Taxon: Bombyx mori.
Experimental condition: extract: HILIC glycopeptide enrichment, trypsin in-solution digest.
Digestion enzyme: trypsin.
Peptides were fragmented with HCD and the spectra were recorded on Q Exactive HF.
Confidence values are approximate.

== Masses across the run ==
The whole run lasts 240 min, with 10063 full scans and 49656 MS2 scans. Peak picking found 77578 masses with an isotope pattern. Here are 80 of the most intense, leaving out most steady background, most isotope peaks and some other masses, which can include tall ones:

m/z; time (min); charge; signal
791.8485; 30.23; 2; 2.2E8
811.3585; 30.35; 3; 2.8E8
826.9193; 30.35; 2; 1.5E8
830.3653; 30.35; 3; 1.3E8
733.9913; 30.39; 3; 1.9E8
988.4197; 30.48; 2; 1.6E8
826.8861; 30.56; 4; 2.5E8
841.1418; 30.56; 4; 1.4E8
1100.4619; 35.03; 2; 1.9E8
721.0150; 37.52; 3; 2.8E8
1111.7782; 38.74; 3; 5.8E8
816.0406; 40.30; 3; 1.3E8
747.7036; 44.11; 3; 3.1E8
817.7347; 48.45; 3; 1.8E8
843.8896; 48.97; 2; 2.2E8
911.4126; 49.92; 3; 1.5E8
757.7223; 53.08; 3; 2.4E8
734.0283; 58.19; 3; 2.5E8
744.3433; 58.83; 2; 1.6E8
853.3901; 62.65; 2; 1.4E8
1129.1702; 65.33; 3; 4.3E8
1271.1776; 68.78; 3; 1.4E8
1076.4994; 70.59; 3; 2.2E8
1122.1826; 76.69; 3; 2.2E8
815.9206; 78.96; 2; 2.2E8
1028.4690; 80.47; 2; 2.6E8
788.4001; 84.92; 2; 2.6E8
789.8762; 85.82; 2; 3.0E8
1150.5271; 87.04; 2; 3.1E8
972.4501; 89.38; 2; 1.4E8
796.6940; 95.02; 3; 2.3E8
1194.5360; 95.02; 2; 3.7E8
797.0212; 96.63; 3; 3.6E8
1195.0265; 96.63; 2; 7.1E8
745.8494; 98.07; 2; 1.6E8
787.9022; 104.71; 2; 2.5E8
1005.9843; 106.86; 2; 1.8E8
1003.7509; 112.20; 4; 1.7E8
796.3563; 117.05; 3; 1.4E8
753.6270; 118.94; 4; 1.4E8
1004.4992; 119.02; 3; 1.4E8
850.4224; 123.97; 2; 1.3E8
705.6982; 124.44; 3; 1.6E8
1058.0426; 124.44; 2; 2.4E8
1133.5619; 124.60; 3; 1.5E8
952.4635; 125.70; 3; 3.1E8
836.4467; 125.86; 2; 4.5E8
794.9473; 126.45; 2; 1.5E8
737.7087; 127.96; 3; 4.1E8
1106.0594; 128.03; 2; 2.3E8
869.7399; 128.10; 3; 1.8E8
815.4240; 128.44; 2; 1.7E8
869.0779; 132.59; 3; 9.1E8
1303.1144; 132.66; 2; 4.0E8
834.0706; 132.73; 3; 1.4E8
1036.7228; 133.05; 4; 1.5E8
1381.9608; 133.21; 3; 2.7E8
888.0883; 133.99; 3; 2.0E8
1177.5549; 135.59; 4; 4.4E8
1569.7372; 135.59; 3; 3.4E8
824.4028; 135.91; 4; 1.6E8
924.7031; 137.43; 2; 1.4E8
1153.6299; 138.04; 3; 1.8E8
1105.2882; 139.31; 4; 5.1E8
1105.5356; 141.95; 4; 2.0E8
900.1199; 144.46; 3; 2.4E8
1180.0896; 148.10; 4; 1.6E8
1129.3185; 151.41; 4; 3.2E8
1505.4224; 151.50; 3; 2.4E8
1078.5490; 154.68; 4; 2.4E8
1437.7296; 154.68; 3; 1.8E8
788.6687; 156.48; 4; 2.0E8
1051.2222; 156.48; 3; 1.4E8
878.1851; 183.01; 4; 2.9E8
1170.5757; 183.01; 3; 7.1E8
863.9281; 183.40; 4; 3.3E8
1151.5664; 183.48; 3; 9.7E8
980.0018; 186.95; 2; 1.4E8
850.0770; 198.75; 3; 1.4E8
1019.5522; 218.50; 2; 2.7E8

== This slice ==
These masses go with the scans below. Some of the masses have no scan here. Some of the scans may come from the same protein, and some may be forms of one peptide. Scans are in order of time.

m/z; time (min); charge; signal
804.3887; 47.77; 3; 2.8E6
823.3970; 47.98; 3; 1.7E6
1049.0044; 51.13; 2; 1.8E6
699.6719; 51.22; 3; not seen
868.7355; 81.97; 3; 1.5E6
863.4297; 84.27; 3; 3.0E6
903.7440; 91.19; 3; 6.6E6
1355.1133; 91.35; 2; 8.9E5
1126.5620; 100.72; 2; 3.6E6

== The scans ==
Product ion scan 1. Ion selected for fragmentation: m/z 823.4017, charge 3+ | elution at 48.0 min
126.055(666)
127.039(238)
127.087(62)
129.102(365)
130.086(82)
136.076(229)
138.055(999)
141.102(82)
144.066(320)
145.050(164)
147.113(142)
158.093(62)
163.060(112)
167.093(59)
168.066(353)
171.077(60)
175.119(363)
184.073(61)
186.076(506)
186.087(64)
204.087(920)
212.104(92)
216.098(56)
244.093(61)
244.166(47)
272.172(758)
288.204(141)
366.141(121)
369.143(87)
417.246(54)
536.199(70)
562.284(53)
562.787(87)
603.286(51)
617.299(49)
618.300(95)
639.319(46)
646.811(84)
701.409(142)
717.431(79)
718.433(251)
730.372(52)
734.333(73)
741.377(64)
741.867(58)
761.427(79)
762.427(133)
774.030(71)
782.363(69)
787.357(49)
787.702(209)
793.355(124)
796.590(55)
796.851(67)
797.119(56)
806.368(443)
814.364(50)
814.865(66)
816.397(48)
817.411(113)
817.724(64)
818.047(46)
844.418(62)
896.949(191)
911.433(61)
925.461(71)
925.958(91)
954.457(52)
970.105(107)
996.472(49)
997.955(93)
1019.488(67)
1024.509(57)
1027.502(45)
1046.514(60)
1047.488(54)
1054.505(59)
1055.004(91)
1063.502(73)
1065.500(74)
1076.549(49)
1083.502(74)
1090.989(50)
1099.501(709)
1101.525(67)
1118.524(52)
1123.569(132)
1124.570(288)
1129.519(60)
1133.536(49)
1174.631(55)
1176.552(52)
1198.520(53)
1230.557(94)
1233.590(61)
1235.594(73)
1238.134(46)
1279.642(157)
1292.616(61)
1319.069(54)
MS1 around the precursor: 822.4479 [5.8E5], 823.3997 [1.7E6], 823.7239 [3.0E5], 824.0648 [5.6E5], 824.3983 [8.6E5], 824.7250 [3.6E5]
Ion assignments:
147.113 → y1 +K
167.093 → y3^2 +AD
1235.594 → y11
618.300 → y11^2
216.098 → b2 +TN
639.319 → b5 +TH[Carbamidomethyl]K
1065.500 → b9
1233.590 → b11 +PA
617.299 → b11^2
129.102 → y1-18
130.086 → y1-17
1118.524 → y20-17^2
1047.488 → b9-18
817.724 → precursor-17^3
136.076 → imm Y
Putative peptide: TNTH[Carbamidomethyl]KPDDVPAPNTYSPDKADK
Estimated confidence: 30%
Other contenders: TNTHK[Carbamidomethyl]PDDVPAPNTYSPDKADK, 5%; none of these, 65%
From: Uncharacterized protein (A0A8R2QXQ3), if the peptide is right

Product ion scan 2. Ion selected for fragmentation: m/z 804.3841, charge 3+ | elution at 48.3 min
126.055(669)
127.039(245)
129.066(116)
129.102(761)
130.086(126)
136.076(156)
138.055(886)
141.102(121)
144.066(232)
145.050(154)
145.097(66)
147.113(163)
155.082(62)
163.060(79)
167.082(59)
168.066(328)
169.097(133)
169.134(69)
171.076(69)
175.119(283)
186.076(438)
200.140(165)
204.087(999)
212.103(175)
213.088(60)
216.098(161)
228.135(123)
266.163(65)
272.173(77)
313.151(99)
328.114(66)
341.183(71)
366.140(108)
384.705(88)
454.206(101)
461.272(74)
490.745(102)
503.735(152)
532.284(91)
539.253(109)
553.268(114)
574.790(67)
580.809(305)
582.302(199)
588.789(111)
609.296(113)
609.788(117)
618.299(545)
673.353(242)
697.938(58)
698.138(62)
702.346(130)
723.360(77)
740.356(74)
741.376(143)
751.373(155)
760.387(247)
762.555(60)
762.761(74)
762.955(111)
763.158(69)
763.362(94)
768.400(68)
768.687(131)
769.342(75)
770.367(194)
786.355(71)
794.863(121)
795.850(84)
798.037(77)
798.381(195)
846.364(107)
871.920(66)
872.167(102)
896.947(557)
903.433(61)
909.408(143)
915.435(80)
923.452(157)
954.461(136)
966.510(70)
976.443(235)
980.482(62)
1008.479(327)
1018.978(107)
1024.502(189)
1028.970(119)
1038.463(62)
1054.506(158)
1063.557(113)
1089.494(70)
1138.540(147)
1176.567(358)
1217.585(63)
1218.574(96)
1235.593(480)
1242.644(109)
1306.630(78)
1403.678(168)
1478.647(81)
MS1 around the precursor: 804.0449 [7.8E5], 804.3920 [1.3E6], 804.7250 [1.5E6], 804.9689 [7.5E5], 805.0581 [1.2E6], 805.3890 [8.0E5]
Ion assignments:
147.113 → y1 +K
461.272 → y4 +KAD
673.353 → y6 +PD
760.387 → y7 +S
923.452 → y8 +Y
1024.502 → y9 +T
1138.540 → y10 +N
1235.593 → y11 +P
618.299 → y11^2
1306.630 → y12 +A
1403.678 → y13 +P
702.346 → y13^2
915.435 → y17^2
216.098 → b2 +TN
454.206 → b4 +TH
582.302 → b5 +K
909.408 → b8 +PDD
1008.479 → b9 +V
553.268 → b10^2 +P
1176.567 → b11 +A
588.789 → b11^2
129.102 → y1-18
130.086 → y1-17
1217.585 → y11-18
1218.574 → y11-17
609.296 → y11-18^2
609.788 → y11-17^2
980.482 → a9
798.381 → precursor-18^3
313.151 → int(PNT)
328.114 → int(PDD)
341.183 → int(KPD)
136.076 → imm Y
Putative peptide: TNTHKPDDVPAPNTYSPDKADK
Estimated confidence: 99%
From: Uncharacterized protein (A0A8R2QXQ3)

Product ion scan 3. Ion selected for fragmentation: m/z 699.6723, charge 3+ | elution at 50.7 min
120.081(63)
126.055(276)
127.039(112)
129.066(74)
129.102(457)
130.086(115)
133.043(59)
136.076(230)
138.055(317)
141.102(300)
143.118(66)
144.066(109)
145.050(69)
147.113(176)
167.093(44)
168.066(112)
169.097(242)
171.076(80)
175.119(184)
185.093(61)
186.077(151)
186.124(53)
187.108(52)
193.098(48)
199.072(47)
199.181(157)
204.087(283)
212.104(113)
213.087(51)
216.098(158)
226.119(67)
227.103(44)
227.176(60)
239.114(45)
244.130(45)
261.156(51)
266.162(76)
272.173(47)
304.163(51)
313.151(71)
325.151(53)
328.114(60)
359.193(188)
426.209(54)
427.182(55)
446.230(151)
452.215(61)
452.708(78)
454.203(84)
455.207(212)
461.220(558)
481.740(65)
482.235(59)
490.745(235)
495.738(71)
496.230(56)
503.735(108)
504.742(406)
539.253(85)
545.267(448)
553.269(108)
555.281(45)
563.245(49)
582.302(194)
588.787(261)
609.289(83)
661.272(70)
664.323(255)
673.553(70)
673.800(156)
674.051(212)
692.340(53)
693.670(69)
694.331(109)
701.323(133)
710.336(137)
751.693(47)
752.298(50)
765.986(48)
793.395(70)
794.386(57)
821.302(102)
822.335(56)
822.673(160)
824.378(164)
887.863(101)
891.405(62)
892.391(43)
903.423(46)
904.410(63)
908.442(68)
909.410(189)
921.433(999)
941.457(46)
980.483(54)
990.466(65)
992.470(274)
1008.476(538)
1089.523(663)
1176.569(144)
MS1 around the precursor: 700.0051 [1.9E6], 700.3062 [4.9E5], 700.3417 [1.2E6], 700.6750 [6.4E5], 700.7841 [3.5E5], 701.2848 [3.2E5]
Compared with scan 2, this peptide measures about 314.14 Da lighter. Shared peaks include scan 2's b4, b5, b8, b9, b10^2, b11, b11^2 and y1. Moved by the same mass, divided by the ion's charge: that scan's y11^2 to 461.220 (y8^2 here), y13 to 1089.523 (y10 here), y13^2 to 545.267 (y10^2 here).
Ion assignments:
147.113 → y1 +K
359.193 → y3 +PD
446.230 → y4 +S
609.289 → y5 +Y
710.336 → y6 +T
824.378 → y7 +N
921.433 → y8 +P
461.220 → y8^2
992.470 → y9 +A
1089.523 → y10 +P
545.267 → y10^2
941.457 → y17^2
216.098 → b2 +TN
454.203 → b4 +TH
582.302 → b5 +K
794.386 → b7 +PD
909.410 → b8 +D
455.207 → b8^2
1008.476 → b9 +V
504.742 → b9^2
553.269 → b10^2 +P
1176.569 → b11 +A
588.787 → b11^2
694.331 → b13^2 +PN
129.102 → y1-18
130.086 → y1-17
244.130 → y2-18
903.423 → y8-18
904.410 → y8-17
452.215 → y8-18^2
452.708 → y8-17^2
199.072 → b2-17
891.405 → b8-18
990.466 → b9-18
495.738 → b9-18^2
496.230 → b9-17^2
426.209 → a4
980.483 → a9
693.670 → precursor-18^3
141.102 → int(PA-28)
169.097 → int(PA)
185.093 → int(SP)
212.104 → int(PN)
213.087 → int(PD)
239.114 → int(TH)
266.162 → int(HK)
313.151 → int(PNT)
328.114 → int(PDD)
427.182 → int(PDDV)
563.245 → int(PNTYS)
136.076 → imm Y
Putative peptide: TNTHKPDDVPAPNTYSPDK
Estimated confidence: 99%
From: Uncharacterized protein (A0A8R2QXQ3)

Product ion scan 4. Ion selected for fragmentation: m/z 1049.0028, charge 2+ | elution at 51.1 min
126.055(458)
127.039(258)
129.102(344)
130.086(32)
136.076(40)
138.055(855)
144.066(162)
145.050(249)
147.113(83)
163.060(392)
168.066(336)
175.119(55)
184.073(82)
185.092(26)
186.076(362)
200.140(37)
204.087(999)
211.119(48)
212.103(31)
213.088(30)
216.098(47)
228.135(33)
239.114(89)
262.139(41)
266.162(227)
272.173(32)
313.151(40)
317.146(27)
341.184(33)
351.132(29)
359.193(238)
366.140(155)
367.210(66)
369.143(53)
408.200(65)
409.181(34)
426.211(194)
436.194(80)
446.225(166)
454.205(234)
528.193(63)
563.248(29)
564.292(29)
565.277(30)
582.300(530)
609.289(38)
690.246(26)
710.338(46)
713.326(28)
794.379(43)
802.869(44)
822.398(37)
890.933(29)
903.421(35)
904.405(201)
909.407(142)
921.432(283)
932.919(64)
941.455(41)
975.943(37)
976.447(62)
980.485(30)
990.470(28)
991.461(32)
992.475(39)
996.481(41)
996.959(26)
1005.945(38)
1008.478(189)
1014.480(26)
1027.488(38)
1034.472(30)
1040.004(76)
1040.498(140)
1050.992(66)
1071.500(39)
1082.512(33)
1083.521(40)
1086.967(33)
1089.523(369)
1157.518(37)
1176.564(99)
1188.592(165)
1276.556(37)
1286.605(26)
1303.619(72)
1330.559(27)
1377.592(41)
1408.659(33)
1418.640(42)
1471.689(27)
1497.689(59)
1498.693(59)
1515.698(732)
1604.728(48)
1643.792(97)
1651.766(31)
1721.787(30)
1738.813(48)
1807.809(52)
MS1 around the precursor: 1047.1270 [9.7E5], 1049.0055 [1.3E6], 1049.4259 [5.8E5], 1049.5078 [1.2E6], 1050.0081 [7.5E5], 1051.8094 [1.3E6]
The same neutral mass as scan 3, in a different charge state and at about the same time. Shared peaks include scan 3's y3, y4, y5, y6, y8, y9, y10 and y17^2.
Ion assignments:
147.113 → y1 +K
262.139 → y2 +D
359.193 → y3 +P
446.225 → y4 +S
609.289 → y5 +Y
710.338 → y6 +T
921.432 → y8 +PN
992.475 → y9 +A
1089.523 → y10 +P
1188.592 → y11 +V
1303.619 → y12 +D
1418.640 → y13 +D
1515.698 → y14 +P
1643.792 → y15 +K
822.398 → y15^2
890.933 → y16^2 +H
941.455 → y17^2 +T
216.098 → b2 +TN
317.146 → b3 +T
454.205 → b4 +H
582.300 → b5 +K
794.379 → b7 +PD
909.407 → b8 +D
1008.478 → b9 +V
1176.564 → b11 +PA
1651.766 → b15
1738.813 → b16 +S
975.943 → b18^2 +PD
129.102 → y1-18
130.086 → y1-17
341.184 → y3-18
903.421 → y8-18
904.405 → y8-17
1497.689 → y14-18
436.194 → b4-18
564.292 → b5-18
565.277 → b5-17
990.470 → b9-18
1471.689 → b14-17
1721.787 → b16-17
426.211 → a4
980.485 → a9
185.092 → int(SP)
211.119 → int(TH-28)
212.103 → int(PN)
213.088 → int(PD)
239.114 → int(TH)
266.162 → int(HK)
313.151 → int(PNT)
367.210 → int(THK)
563.248 → int(PNTYS)
136.076 → imm Y
976.447 → b18^2 13C
1498.693 → y14-18 13C
Putative peptide: TNTHKPDDVPAPNTYSPDK
Estimated confidence: 99%
From: Uncharacterized protein (A0A8R2QXQ3)

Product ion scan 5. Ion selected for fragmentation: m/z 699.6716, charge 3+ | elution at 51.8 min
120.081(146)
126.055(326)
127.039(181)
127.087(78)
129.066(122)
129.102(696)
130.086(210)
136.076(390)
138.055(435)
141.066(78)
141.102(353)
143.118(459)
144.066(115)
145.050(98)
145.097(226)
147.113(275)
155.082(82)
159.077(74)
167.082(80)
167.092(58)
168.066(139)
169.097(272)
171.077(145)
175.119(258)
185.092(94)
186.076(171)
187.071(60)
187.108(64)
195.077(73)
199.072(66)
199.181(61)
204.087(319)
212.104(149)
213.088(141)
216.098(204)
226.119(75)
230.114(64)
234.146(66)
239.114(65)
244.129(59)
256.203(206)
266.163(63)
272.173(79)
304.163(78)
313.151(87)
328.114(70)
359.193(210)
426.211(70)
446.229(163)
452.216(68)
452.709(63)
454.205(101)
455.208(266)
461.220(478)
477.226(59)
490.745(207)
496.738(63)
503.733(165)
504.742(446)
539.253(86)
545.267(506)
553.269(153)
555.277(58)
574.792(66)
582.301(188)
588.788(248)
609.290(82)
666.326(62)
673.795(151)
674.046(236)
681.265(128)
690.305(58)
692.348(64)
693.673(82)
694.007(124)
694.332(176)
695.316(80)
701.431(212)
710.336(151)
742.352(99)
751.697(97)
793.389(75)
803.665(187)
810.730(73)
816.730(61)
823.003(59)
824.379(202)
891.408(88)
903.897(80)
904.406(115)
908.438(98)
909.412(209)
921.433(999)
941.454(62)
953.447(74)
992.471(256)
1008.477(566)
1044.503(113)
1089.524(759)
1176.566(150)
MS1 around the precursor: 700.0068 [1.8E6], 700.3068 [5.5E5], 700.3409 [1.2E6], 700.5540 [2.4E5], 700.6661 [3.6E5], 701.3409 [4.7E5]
The same neutral mass as scan 4, in a different charge state. The peaks in common include that scan's y3, y4, y5, y6, y8, y9, y10 and y17^2.
Ion assignments:
147.113 → y1 +K
359.193 → y3 +PD
446.229 → y4 +S
609.290 → y5 +Y
710.336 → y6 +T
824.379 → y7 +N
921.433 → y8 +P
461.220 → y8^2
992.471 → y9 +A
496.738 → y9^2
1089.524 → y10 +P
545.267 → y10^2
941.454 → y17^2
216.098 → b2 +TN
454.205 → b4 +TH
582.301 → b5 +K
909.412 → b8 +PDD
455.208 → b8^2
1008.477 → b9 +V
504.742 → b9^2
553.269 → b10^2 +P
1176.566 → b11 +A
588.788 → b11^2
694.332 → b13^2 +PN
129.102 → y1-18
130.086 → y1-17
244.129 → y2-18
904.406 → y8-17
452.216 → y8-18^2
452.709 → y8-17^2
199.072 → b2-17
426.211 → a4
141.102 → int(PA-28)
167.082 → int(SP-18)
169.097 → int(PA)
185.092 → int(SP)
212.104 → int(PN)
213.088 → int(PD)
239.114 → int(TH)
266.163 → int(HK)
313.151 → int(PNT)
328.114 → int(PDD)
136.076 → imm Y
Putative peptide: TNTHKPDDVPAPNTYSPDK
Estimated confidence: 99%
From: Uncharacterized protein (A0A8R2QXQ3)

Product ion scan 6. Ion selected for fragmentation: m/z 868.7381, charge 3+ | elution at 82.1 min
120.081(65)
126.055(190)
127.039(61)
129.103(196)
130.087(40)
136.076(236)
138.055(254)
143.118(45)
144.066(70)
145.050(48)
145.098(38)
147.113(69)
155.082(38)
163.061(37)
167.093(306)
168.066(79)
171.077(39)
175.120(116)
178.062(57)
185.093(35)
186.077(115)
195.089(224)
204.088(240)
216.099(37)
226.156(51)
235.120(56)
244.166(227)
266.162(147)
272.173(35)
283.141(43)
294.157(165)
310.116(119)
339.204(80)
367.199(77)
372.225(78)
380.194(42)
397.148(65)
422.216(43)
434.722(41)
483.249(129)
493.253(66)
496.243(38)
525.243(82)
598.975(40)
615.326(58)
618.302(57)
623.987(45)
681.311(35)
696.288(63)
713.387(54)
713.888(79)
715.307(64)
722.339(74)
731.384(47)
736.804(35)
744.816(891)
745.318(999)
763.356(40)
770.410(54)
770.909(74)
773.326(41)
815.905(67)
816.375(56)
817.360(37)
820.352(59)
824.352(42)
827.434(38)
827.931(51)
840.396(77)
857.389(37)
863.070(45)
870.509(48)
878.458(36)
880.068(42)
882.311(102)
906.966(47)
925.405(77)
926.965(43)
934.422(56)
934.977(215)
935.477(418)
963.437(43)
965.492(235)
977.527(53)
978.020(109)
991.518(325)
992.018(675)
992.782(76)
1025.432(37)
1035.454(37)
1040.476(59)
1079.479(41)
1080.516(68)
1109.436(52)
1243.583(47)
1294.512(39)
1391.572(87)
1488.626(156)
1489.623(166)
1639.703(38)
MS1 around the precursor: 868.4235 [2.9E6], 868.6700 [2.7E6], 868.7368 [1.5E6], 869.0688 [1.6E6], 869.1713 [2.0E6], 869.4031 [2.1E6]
Ion assignments:
147.113 → y1 +K
244.166 → y2 +P
372.225 → y4 +GA
731.384 → y7 +LMD
434.722 → y8^2 +H
965.492 → y9 +P
483.249 → y9^2
1080.516 → y10 +D
1243.583 → y11 +Y
763.356 → y14^2 +PNA
840.396 → y16^2 +PG
1040.476 → y20^2
195.089 → b2 +GH
310.116 → b3 +D
397.148 → b4 +S
525.243 → b5 +K
824.352 → b8 +PSD
925.405 → b9 +T
1079.479 → b11 +PG
681.311 → b14^2 +PNA
1639.703 → b16 +YD
820.352 → b16^2
129.103 → y1-18
130.087 → y1-17
226.156 → y2-18
167.093 → a2
283.141 → int(PNA)
136.076 → imm Y
Putative peptide: GHDSKPSDTPGPNAYDPHLMDGAPK
Estimated confidence: 99%
From: Uncharacterized protein (A0A8R2QXQ3)

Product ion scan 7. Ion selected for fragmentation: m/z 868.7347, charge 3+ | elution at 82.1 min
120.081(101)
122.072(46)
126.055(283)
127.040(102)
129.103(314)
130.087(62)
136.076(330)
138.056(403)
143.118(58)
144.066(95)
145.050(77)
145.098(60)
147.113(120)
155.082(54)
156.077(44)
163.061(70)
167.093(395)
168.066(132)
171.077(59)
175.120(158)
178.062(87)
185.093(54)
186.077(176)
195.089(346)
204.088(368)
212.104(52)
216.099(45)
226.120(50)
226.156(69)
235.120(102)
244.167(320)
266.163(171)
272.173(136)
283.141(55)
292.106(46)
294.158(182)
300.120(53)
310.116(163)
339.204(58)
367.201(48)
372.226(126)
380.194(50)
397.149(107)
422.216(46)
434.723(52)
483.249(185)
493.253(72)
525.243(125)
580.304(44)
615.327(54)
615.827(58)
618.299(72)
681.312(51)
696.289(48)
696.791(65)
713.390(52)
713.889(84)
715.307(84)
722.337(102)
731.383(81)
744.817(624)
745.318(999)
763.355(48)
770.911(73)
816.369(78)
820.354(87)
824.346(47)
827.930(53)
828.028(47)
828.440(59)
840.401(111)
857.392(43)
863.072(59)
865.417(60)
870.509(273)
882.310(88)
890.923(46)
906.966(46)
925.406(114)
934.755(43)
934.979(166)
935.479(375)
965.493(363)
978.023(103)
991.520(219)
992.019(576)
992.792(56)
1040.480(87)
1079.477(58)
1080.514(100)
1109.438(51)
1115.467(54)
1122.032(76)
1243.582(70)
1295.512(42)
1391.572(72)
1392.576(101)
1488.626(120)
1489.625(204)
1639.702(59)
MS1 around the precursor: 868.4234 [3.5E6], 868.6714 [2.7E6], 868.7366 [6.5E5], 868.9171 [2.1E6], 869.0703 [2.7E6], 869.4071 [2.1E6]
Same precursor as scan 6 and at about the same time. The peaks in common include scan 6's y8^2, y9, y9^2, y10, y11, y14^2, y16^2 and y20^2.
Ion assignments:
147.113 → y1 +K
244.167 → y2 +P
372.226 → y4 +GA
618.299 → y6 +MD
731.383 → y7 +L
434.723 → y8^2 +H
965.493 → y9 +P
483.249 → y9^2
1080.514 → y10 +D
1243.582 → y11 +Y
763.355 → y14^2 +PNA
840.401 → y16^2 +PG
890.923 → y17^2 +T
1040.480 → y20^2 +PSD
195.089 → b2 +GH
310.116 → b3 +D
397.149 → b4 +S
525.243 → b5 +K
925.406 → b9
1079.477 → b11 +PG
681.312 → b14^2 +PNA
1639.702 → b16 +YD
820.354 → b16^2
129.103 → y1-18
130.087 → y1-17
226.156 → y2-18
292.106 → b3-18
167.093 → a2
226.120 → int(GAP)
283.141 → int(PNA)
300.120 → int(PSD)
136.076 → imm Y
Putative peptide: GHDSKPSDTPGPNAYDPHLMDGAPK
Estimated confidence: 99%
From: Uncharacterized protein (A0A8R2QXQ3)

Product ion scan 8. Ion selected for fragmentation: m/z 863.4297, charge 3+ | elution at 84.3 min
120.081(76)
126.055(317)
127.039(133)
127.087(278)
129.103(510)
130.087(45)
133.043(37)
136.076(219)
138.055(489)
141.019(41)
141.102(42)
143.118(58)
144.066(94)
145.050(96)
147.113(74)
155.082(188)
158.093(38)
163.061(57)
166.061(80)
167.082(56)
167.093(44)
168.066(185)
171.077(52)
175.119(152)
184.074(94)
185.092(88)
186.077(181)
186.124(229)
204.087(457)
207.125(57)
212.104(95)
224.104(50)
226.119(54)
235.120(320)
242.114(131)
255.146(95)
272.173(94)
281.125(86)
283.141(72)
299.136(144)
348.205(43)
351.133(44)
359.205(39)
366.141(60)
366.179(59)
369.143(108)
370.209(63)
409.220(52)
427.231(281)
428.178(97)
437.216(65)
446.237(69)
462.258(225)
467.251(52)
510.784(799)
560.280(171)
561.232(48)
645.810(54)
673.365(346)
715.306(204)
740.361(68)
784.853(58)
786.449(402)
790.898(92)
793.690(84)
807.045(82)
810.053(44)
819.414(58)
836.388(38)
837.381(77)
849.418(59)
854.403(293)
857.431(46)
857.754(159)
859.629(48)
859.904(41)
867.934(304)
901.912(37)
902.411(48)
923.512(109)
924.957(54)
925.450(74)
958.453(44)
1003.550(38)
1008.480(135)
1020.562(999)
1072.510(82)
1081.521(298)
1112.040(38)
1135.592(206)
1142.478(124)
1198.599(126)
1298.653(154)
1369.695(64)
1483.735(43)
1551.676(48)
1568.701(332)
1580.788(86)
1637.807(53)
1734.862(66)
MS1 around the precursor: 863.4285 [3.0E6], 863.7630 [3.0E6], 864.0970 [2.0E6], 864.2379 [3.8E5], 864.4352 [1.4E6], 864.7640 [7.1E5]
Ion assignments:
175.119 → y1 +R
272.173 → y2 +P
359.205 → y3 +S
446.237 → y4 +S
560.280 → y5 +N
673.365 → y6 +L
786.449 → y7 +L
923.512 → y8 +H
462.258 → y8^2
1020.562 → y9 +P
510.784 → y9^2
1135.592 → y10 +D
1298.653 → y11 +Y
1369.695 → y12 +A
1483.735 → y13 +N
1580.788 → y14 +P
790.898 → y14^2
1637.807 → y15 +G
819.414 → y15^2
1734.862 → y16 +P
867.934 → y16^2
924.957 → y17^2 +N
1081.521 → y20^2 +PSE
155.082 → b2 +GP
242.114 → b3 +S
299.136 → b4 +G
427.231 → b5 +K
740.361 → b8 +PSE
854.403 → b9 +N
1008.480 → b11 +PG
645.810 → b14^2 +PNA
1568.701 → b16 +YD
784.853 → b16^2
901.912 → b18^2 +PH
958.453 → b19^2 +L
158.093 → y1-17
255.146 → y2-17
1072.510 → y20-18^2
224.104 → b3-18
281.125 → b4-18
409.220 → b5-18
836.388 → b9-18
837.381 → b9-17
1551.676 → b16-17
127.087 → a2
857.754 → precursor-17^3
167.082 → int(PS-18)
185.092 → int(PS)
186.124 → int(GK)
207.125 → int(PH-28)
212.104 → int(NP)
235.120 → int(PH)
283.141 → int(PNA)
348.205 → int(PHL)
366.179 → int(NPGP)
370.209 → int(PSGK)
428.178 → int(PSEN)
437.216 → int(PGPNA)
561.232 → int(PNAYD)
136.076 → imm Y
902.411 → b18^2 13C
Putative peptide: GPSGKPSENPGPNAYDPHLLNSSPR
Estimated confidence: 99%
From: Uncharacterized protein (A0A8R2QXQ3)

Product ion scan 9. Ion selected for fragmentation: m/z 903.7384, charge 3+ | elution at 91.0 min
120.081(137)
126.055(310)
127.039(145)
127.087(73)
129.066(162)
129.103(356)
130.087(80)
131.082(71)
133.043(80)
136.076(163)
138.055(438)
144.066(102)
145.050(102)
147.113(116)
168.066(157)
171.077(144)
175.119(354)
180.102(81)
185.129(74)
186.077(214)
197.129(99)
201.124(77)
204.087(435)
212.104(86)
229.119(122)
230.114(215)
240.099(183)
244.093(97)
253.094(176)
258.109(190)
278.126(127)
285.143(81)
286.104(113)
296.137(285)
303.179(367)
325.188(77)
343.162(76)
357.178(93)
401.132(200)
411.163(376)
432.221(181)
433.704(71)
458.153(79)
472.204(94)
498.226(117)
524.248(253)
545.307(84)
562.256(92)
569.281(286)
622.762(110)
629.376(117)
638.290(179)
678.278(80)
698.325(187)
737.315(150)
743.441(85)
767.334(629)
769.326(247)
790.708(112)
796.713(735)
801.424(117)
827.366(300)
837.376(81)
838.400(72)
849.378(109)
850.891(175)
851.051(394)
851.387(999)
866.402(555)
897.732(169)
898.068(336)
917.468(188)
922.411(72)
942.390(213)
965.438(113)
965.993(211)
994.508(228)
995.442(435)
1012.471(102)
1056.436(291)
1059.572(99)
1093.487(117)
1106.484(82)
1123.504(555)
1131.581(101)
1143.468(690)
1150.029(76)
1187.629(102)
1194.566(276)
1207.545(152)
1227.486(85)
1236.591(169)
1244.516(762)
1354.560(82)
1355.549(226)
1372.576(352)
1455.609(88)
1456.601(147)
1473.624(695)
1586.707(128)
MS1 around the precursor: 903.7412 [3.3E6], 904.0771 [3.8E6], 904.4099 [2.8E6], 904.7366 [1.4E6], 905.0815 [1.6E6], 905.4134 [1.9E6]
Ion assignments:
175.119 → y1 +R
303.179 → y2 +Q
432.221 → y3 +E
569.281 → y4 +H
285.143 → y4^2
698.325 → y5 +E
827.366 → y6 +E
942.390 → y7 +D
1056.436 → y8 +N
1143.468 → y9 +S
1244.516 → y10 +T
622.762 → y10^2
1372.576 → y11 +Q
1473.624 → y12 +T
737.315 → y12^2
1586.707 → y13 +I
922.411 → y15^2 +EQ
1093.487 → y18^2 +NEV
1150.029 → y19^2 +L
1207.545 → y20^2 +D
851.051 → y21^3 +H
296.137 → b3 +SAH
411.163 → b4 +D
524.248 → b5 +L
638.290 → b6 +N
767.334 → b7 +E
866.402 → b8 +V
433.704 → b8^2
995.442 → b9 +E
498.226 → b9^2
1123.504 → b10 +Q
562.256 → b10^2
1236.591 → b11 +I
1227.486 → y10-17
1354.560 → y11-18
1355.549 → y11-17
678.278 → y11-17^2
1455.609 → y12-18
1456.601 → y12-17
278.126 → b3-18
849.378 → b8-17
1106.484 → b10-17
131.082 → a2
897.732 → precursor-18^3
898.068 → precursor-17^3
201.124 → int(DL-28)
212.104 → int(TQ-18)
229.119 → int(DL)
230.114 → int(TQ)
240.099 → int(EQ-18)
244.093 → int(NE)
253.094 → int(HD)
258.109 → int(EQ)
343.162 → int(DLN)
357.178 → int(LNE)
472.204 → int(DLNE)
851.387 → y21^3 13C
Putative peptide: SAHDLNEVEQITQTSNDEEHEQR
Estimated confidence: 99%
From: Uncharacterized protein (A0A8R2QXQ3)

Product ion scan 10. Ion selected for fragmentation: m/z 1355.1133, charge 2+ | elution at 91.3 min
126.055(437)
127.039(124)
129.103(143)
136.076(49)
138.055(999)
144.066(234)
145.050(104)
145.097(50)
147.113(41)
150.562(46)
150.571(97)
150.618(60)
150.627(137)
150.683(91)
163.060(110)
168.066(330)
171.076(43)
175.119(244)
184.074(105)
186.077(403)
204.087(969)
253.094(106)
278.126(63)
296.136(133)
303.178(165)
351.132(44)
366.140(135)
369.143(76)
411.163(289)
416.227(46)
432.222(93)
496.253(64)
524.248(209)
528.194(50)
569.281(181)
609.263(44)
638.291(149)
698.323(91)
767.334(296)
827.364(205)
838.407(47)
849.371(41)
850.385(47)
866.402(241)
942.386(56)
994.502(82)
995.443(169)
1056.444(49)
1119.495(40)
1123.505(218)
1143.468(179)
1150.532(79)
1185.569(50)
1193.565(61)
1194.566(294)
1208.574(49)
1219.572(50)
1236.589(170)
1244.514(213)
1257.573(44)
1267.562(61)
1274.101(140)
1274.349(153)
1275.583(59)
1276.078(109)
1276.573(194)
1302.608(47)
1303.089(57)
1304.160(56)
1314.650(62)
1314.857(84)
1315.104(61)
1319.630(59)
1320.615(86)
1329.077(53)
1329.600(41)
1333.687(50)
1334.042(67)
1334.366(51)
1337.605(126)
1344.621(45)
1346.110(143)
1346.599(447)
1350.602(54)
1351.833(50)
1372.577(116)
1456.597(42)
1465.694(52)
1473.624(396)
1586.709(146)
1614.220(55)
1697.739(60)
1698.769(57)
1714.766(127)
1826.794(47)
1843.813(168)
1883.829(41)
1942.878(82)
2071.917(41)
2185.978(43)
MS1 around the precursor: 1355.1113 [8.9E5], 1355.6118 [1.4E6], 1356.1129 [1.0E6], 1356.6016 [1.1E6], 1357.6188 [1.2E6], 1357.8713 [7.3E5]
The same neutral mass as scan 9, in a different charge state and at about the same time. The peaks in common include scan 9's y6, y7, y8, y9, y10, y11, y12 and y13.
Ion assignments:
175.119 → y1 +R
303.178 → y2 +Q
432.222 → y3 +E
569.281 → y4 +H
698.323 → y5 +E
827.364 → y6 +E
942.386 → y7 +D
1056.444 → y8 +N
1143.468 → y9 +S
1244.514 → y10 +T
1372.577 → y11 +Q
1473.624 → y12 +T
1586.709 → y13 +I
1714.766 → y14 +Q
1843.813 → y15 +E
1942.878 → y16 +V
2071.917 → y17 +E
2185.978 → y18 +N
1276.078 → y21^2 +HDL
296.136 → b3 +SAH
411.163 → b4 +D
524.248 → b5 +L
638.291 → b6 +N
767.334 → b7 +E
866.402 → b8 +V
995.443 → b9 +E
1123.505 → b10 +Q
1236.589 → b11 +I
1465.694 → b13 +TQ
1456.597 → y12-17
1697.739 → y14-17
1826.794 → y15-17
1267.562 → y21-17^2
1303.089 → y22-17^2
278.126 → b3-18
849.371 → b8-17
1219.572 → b11-17
1319.630 → b12-18
1320.615 → b12-17
496.253 → a5
838.407 → a8
1346.110 → precursor-18^2
1346.599 → precursor-17^2
253.094 → int(HD)
1276.573 → y21^2 13C
Putative peptide: SAHDLNEVEQITQTSNDEEHEQR
Estimated confidence: 99%
From: Uncharacterized protein (A0A8R2QXQ3)

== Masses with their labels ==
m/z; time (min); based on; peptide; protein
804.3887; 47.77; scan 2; TNTHKPDDVPAPNTYSPDKADK; Uncharacterized protein (A0A8R2QXQ3)
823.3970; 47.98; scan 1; TNTH[Carbamidomethyl]KPDDVPAPNTYSPDKADK (only a guess); Uncharacterized protein (A0A8R2QXQ3), if the peptide is right
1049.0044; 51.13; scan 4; TNTHKPDDVPAPNTYSPDK; Uncharacterized protein (A0A8R2QXQ3)
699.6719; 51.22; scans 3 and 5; TNTHKPDDVPAPNTYSPDK; Uncharacterized protein (A0A8R2QXQ3)
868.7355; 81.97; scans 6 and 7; GHDSKPSDTPGPNAYDPHLMDGAPK; Uncharacterized protein (A0A8R2QXQ3)
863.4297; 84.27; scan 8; GPSGKPSENPGPNAYDPHLLNSSPR; Uncharacterized protein (A0A8R2QXQ3)
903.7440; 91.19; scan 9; SAHDLNEVEQITQTSNDEEHEQR; Uncharacterized protein (A0A8R2QXQ3)
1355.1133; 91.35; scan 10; SAHDLNEVEQITQTSNDEEHEQR; Uncharacterized protein (A0A8R2QXQ3)
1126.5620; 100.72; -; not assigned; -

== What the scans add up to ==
- Scans 2, 3, 4, 5, 6, 7, 8, 9 and 10: 5 peptides of Uncharacterized protein (A0A8R2QXQ3). These scans cover residues 816-840, 847-871, 1088-1109 and 1304-1326 of its 1507 residues. Scan 1 may belong here too.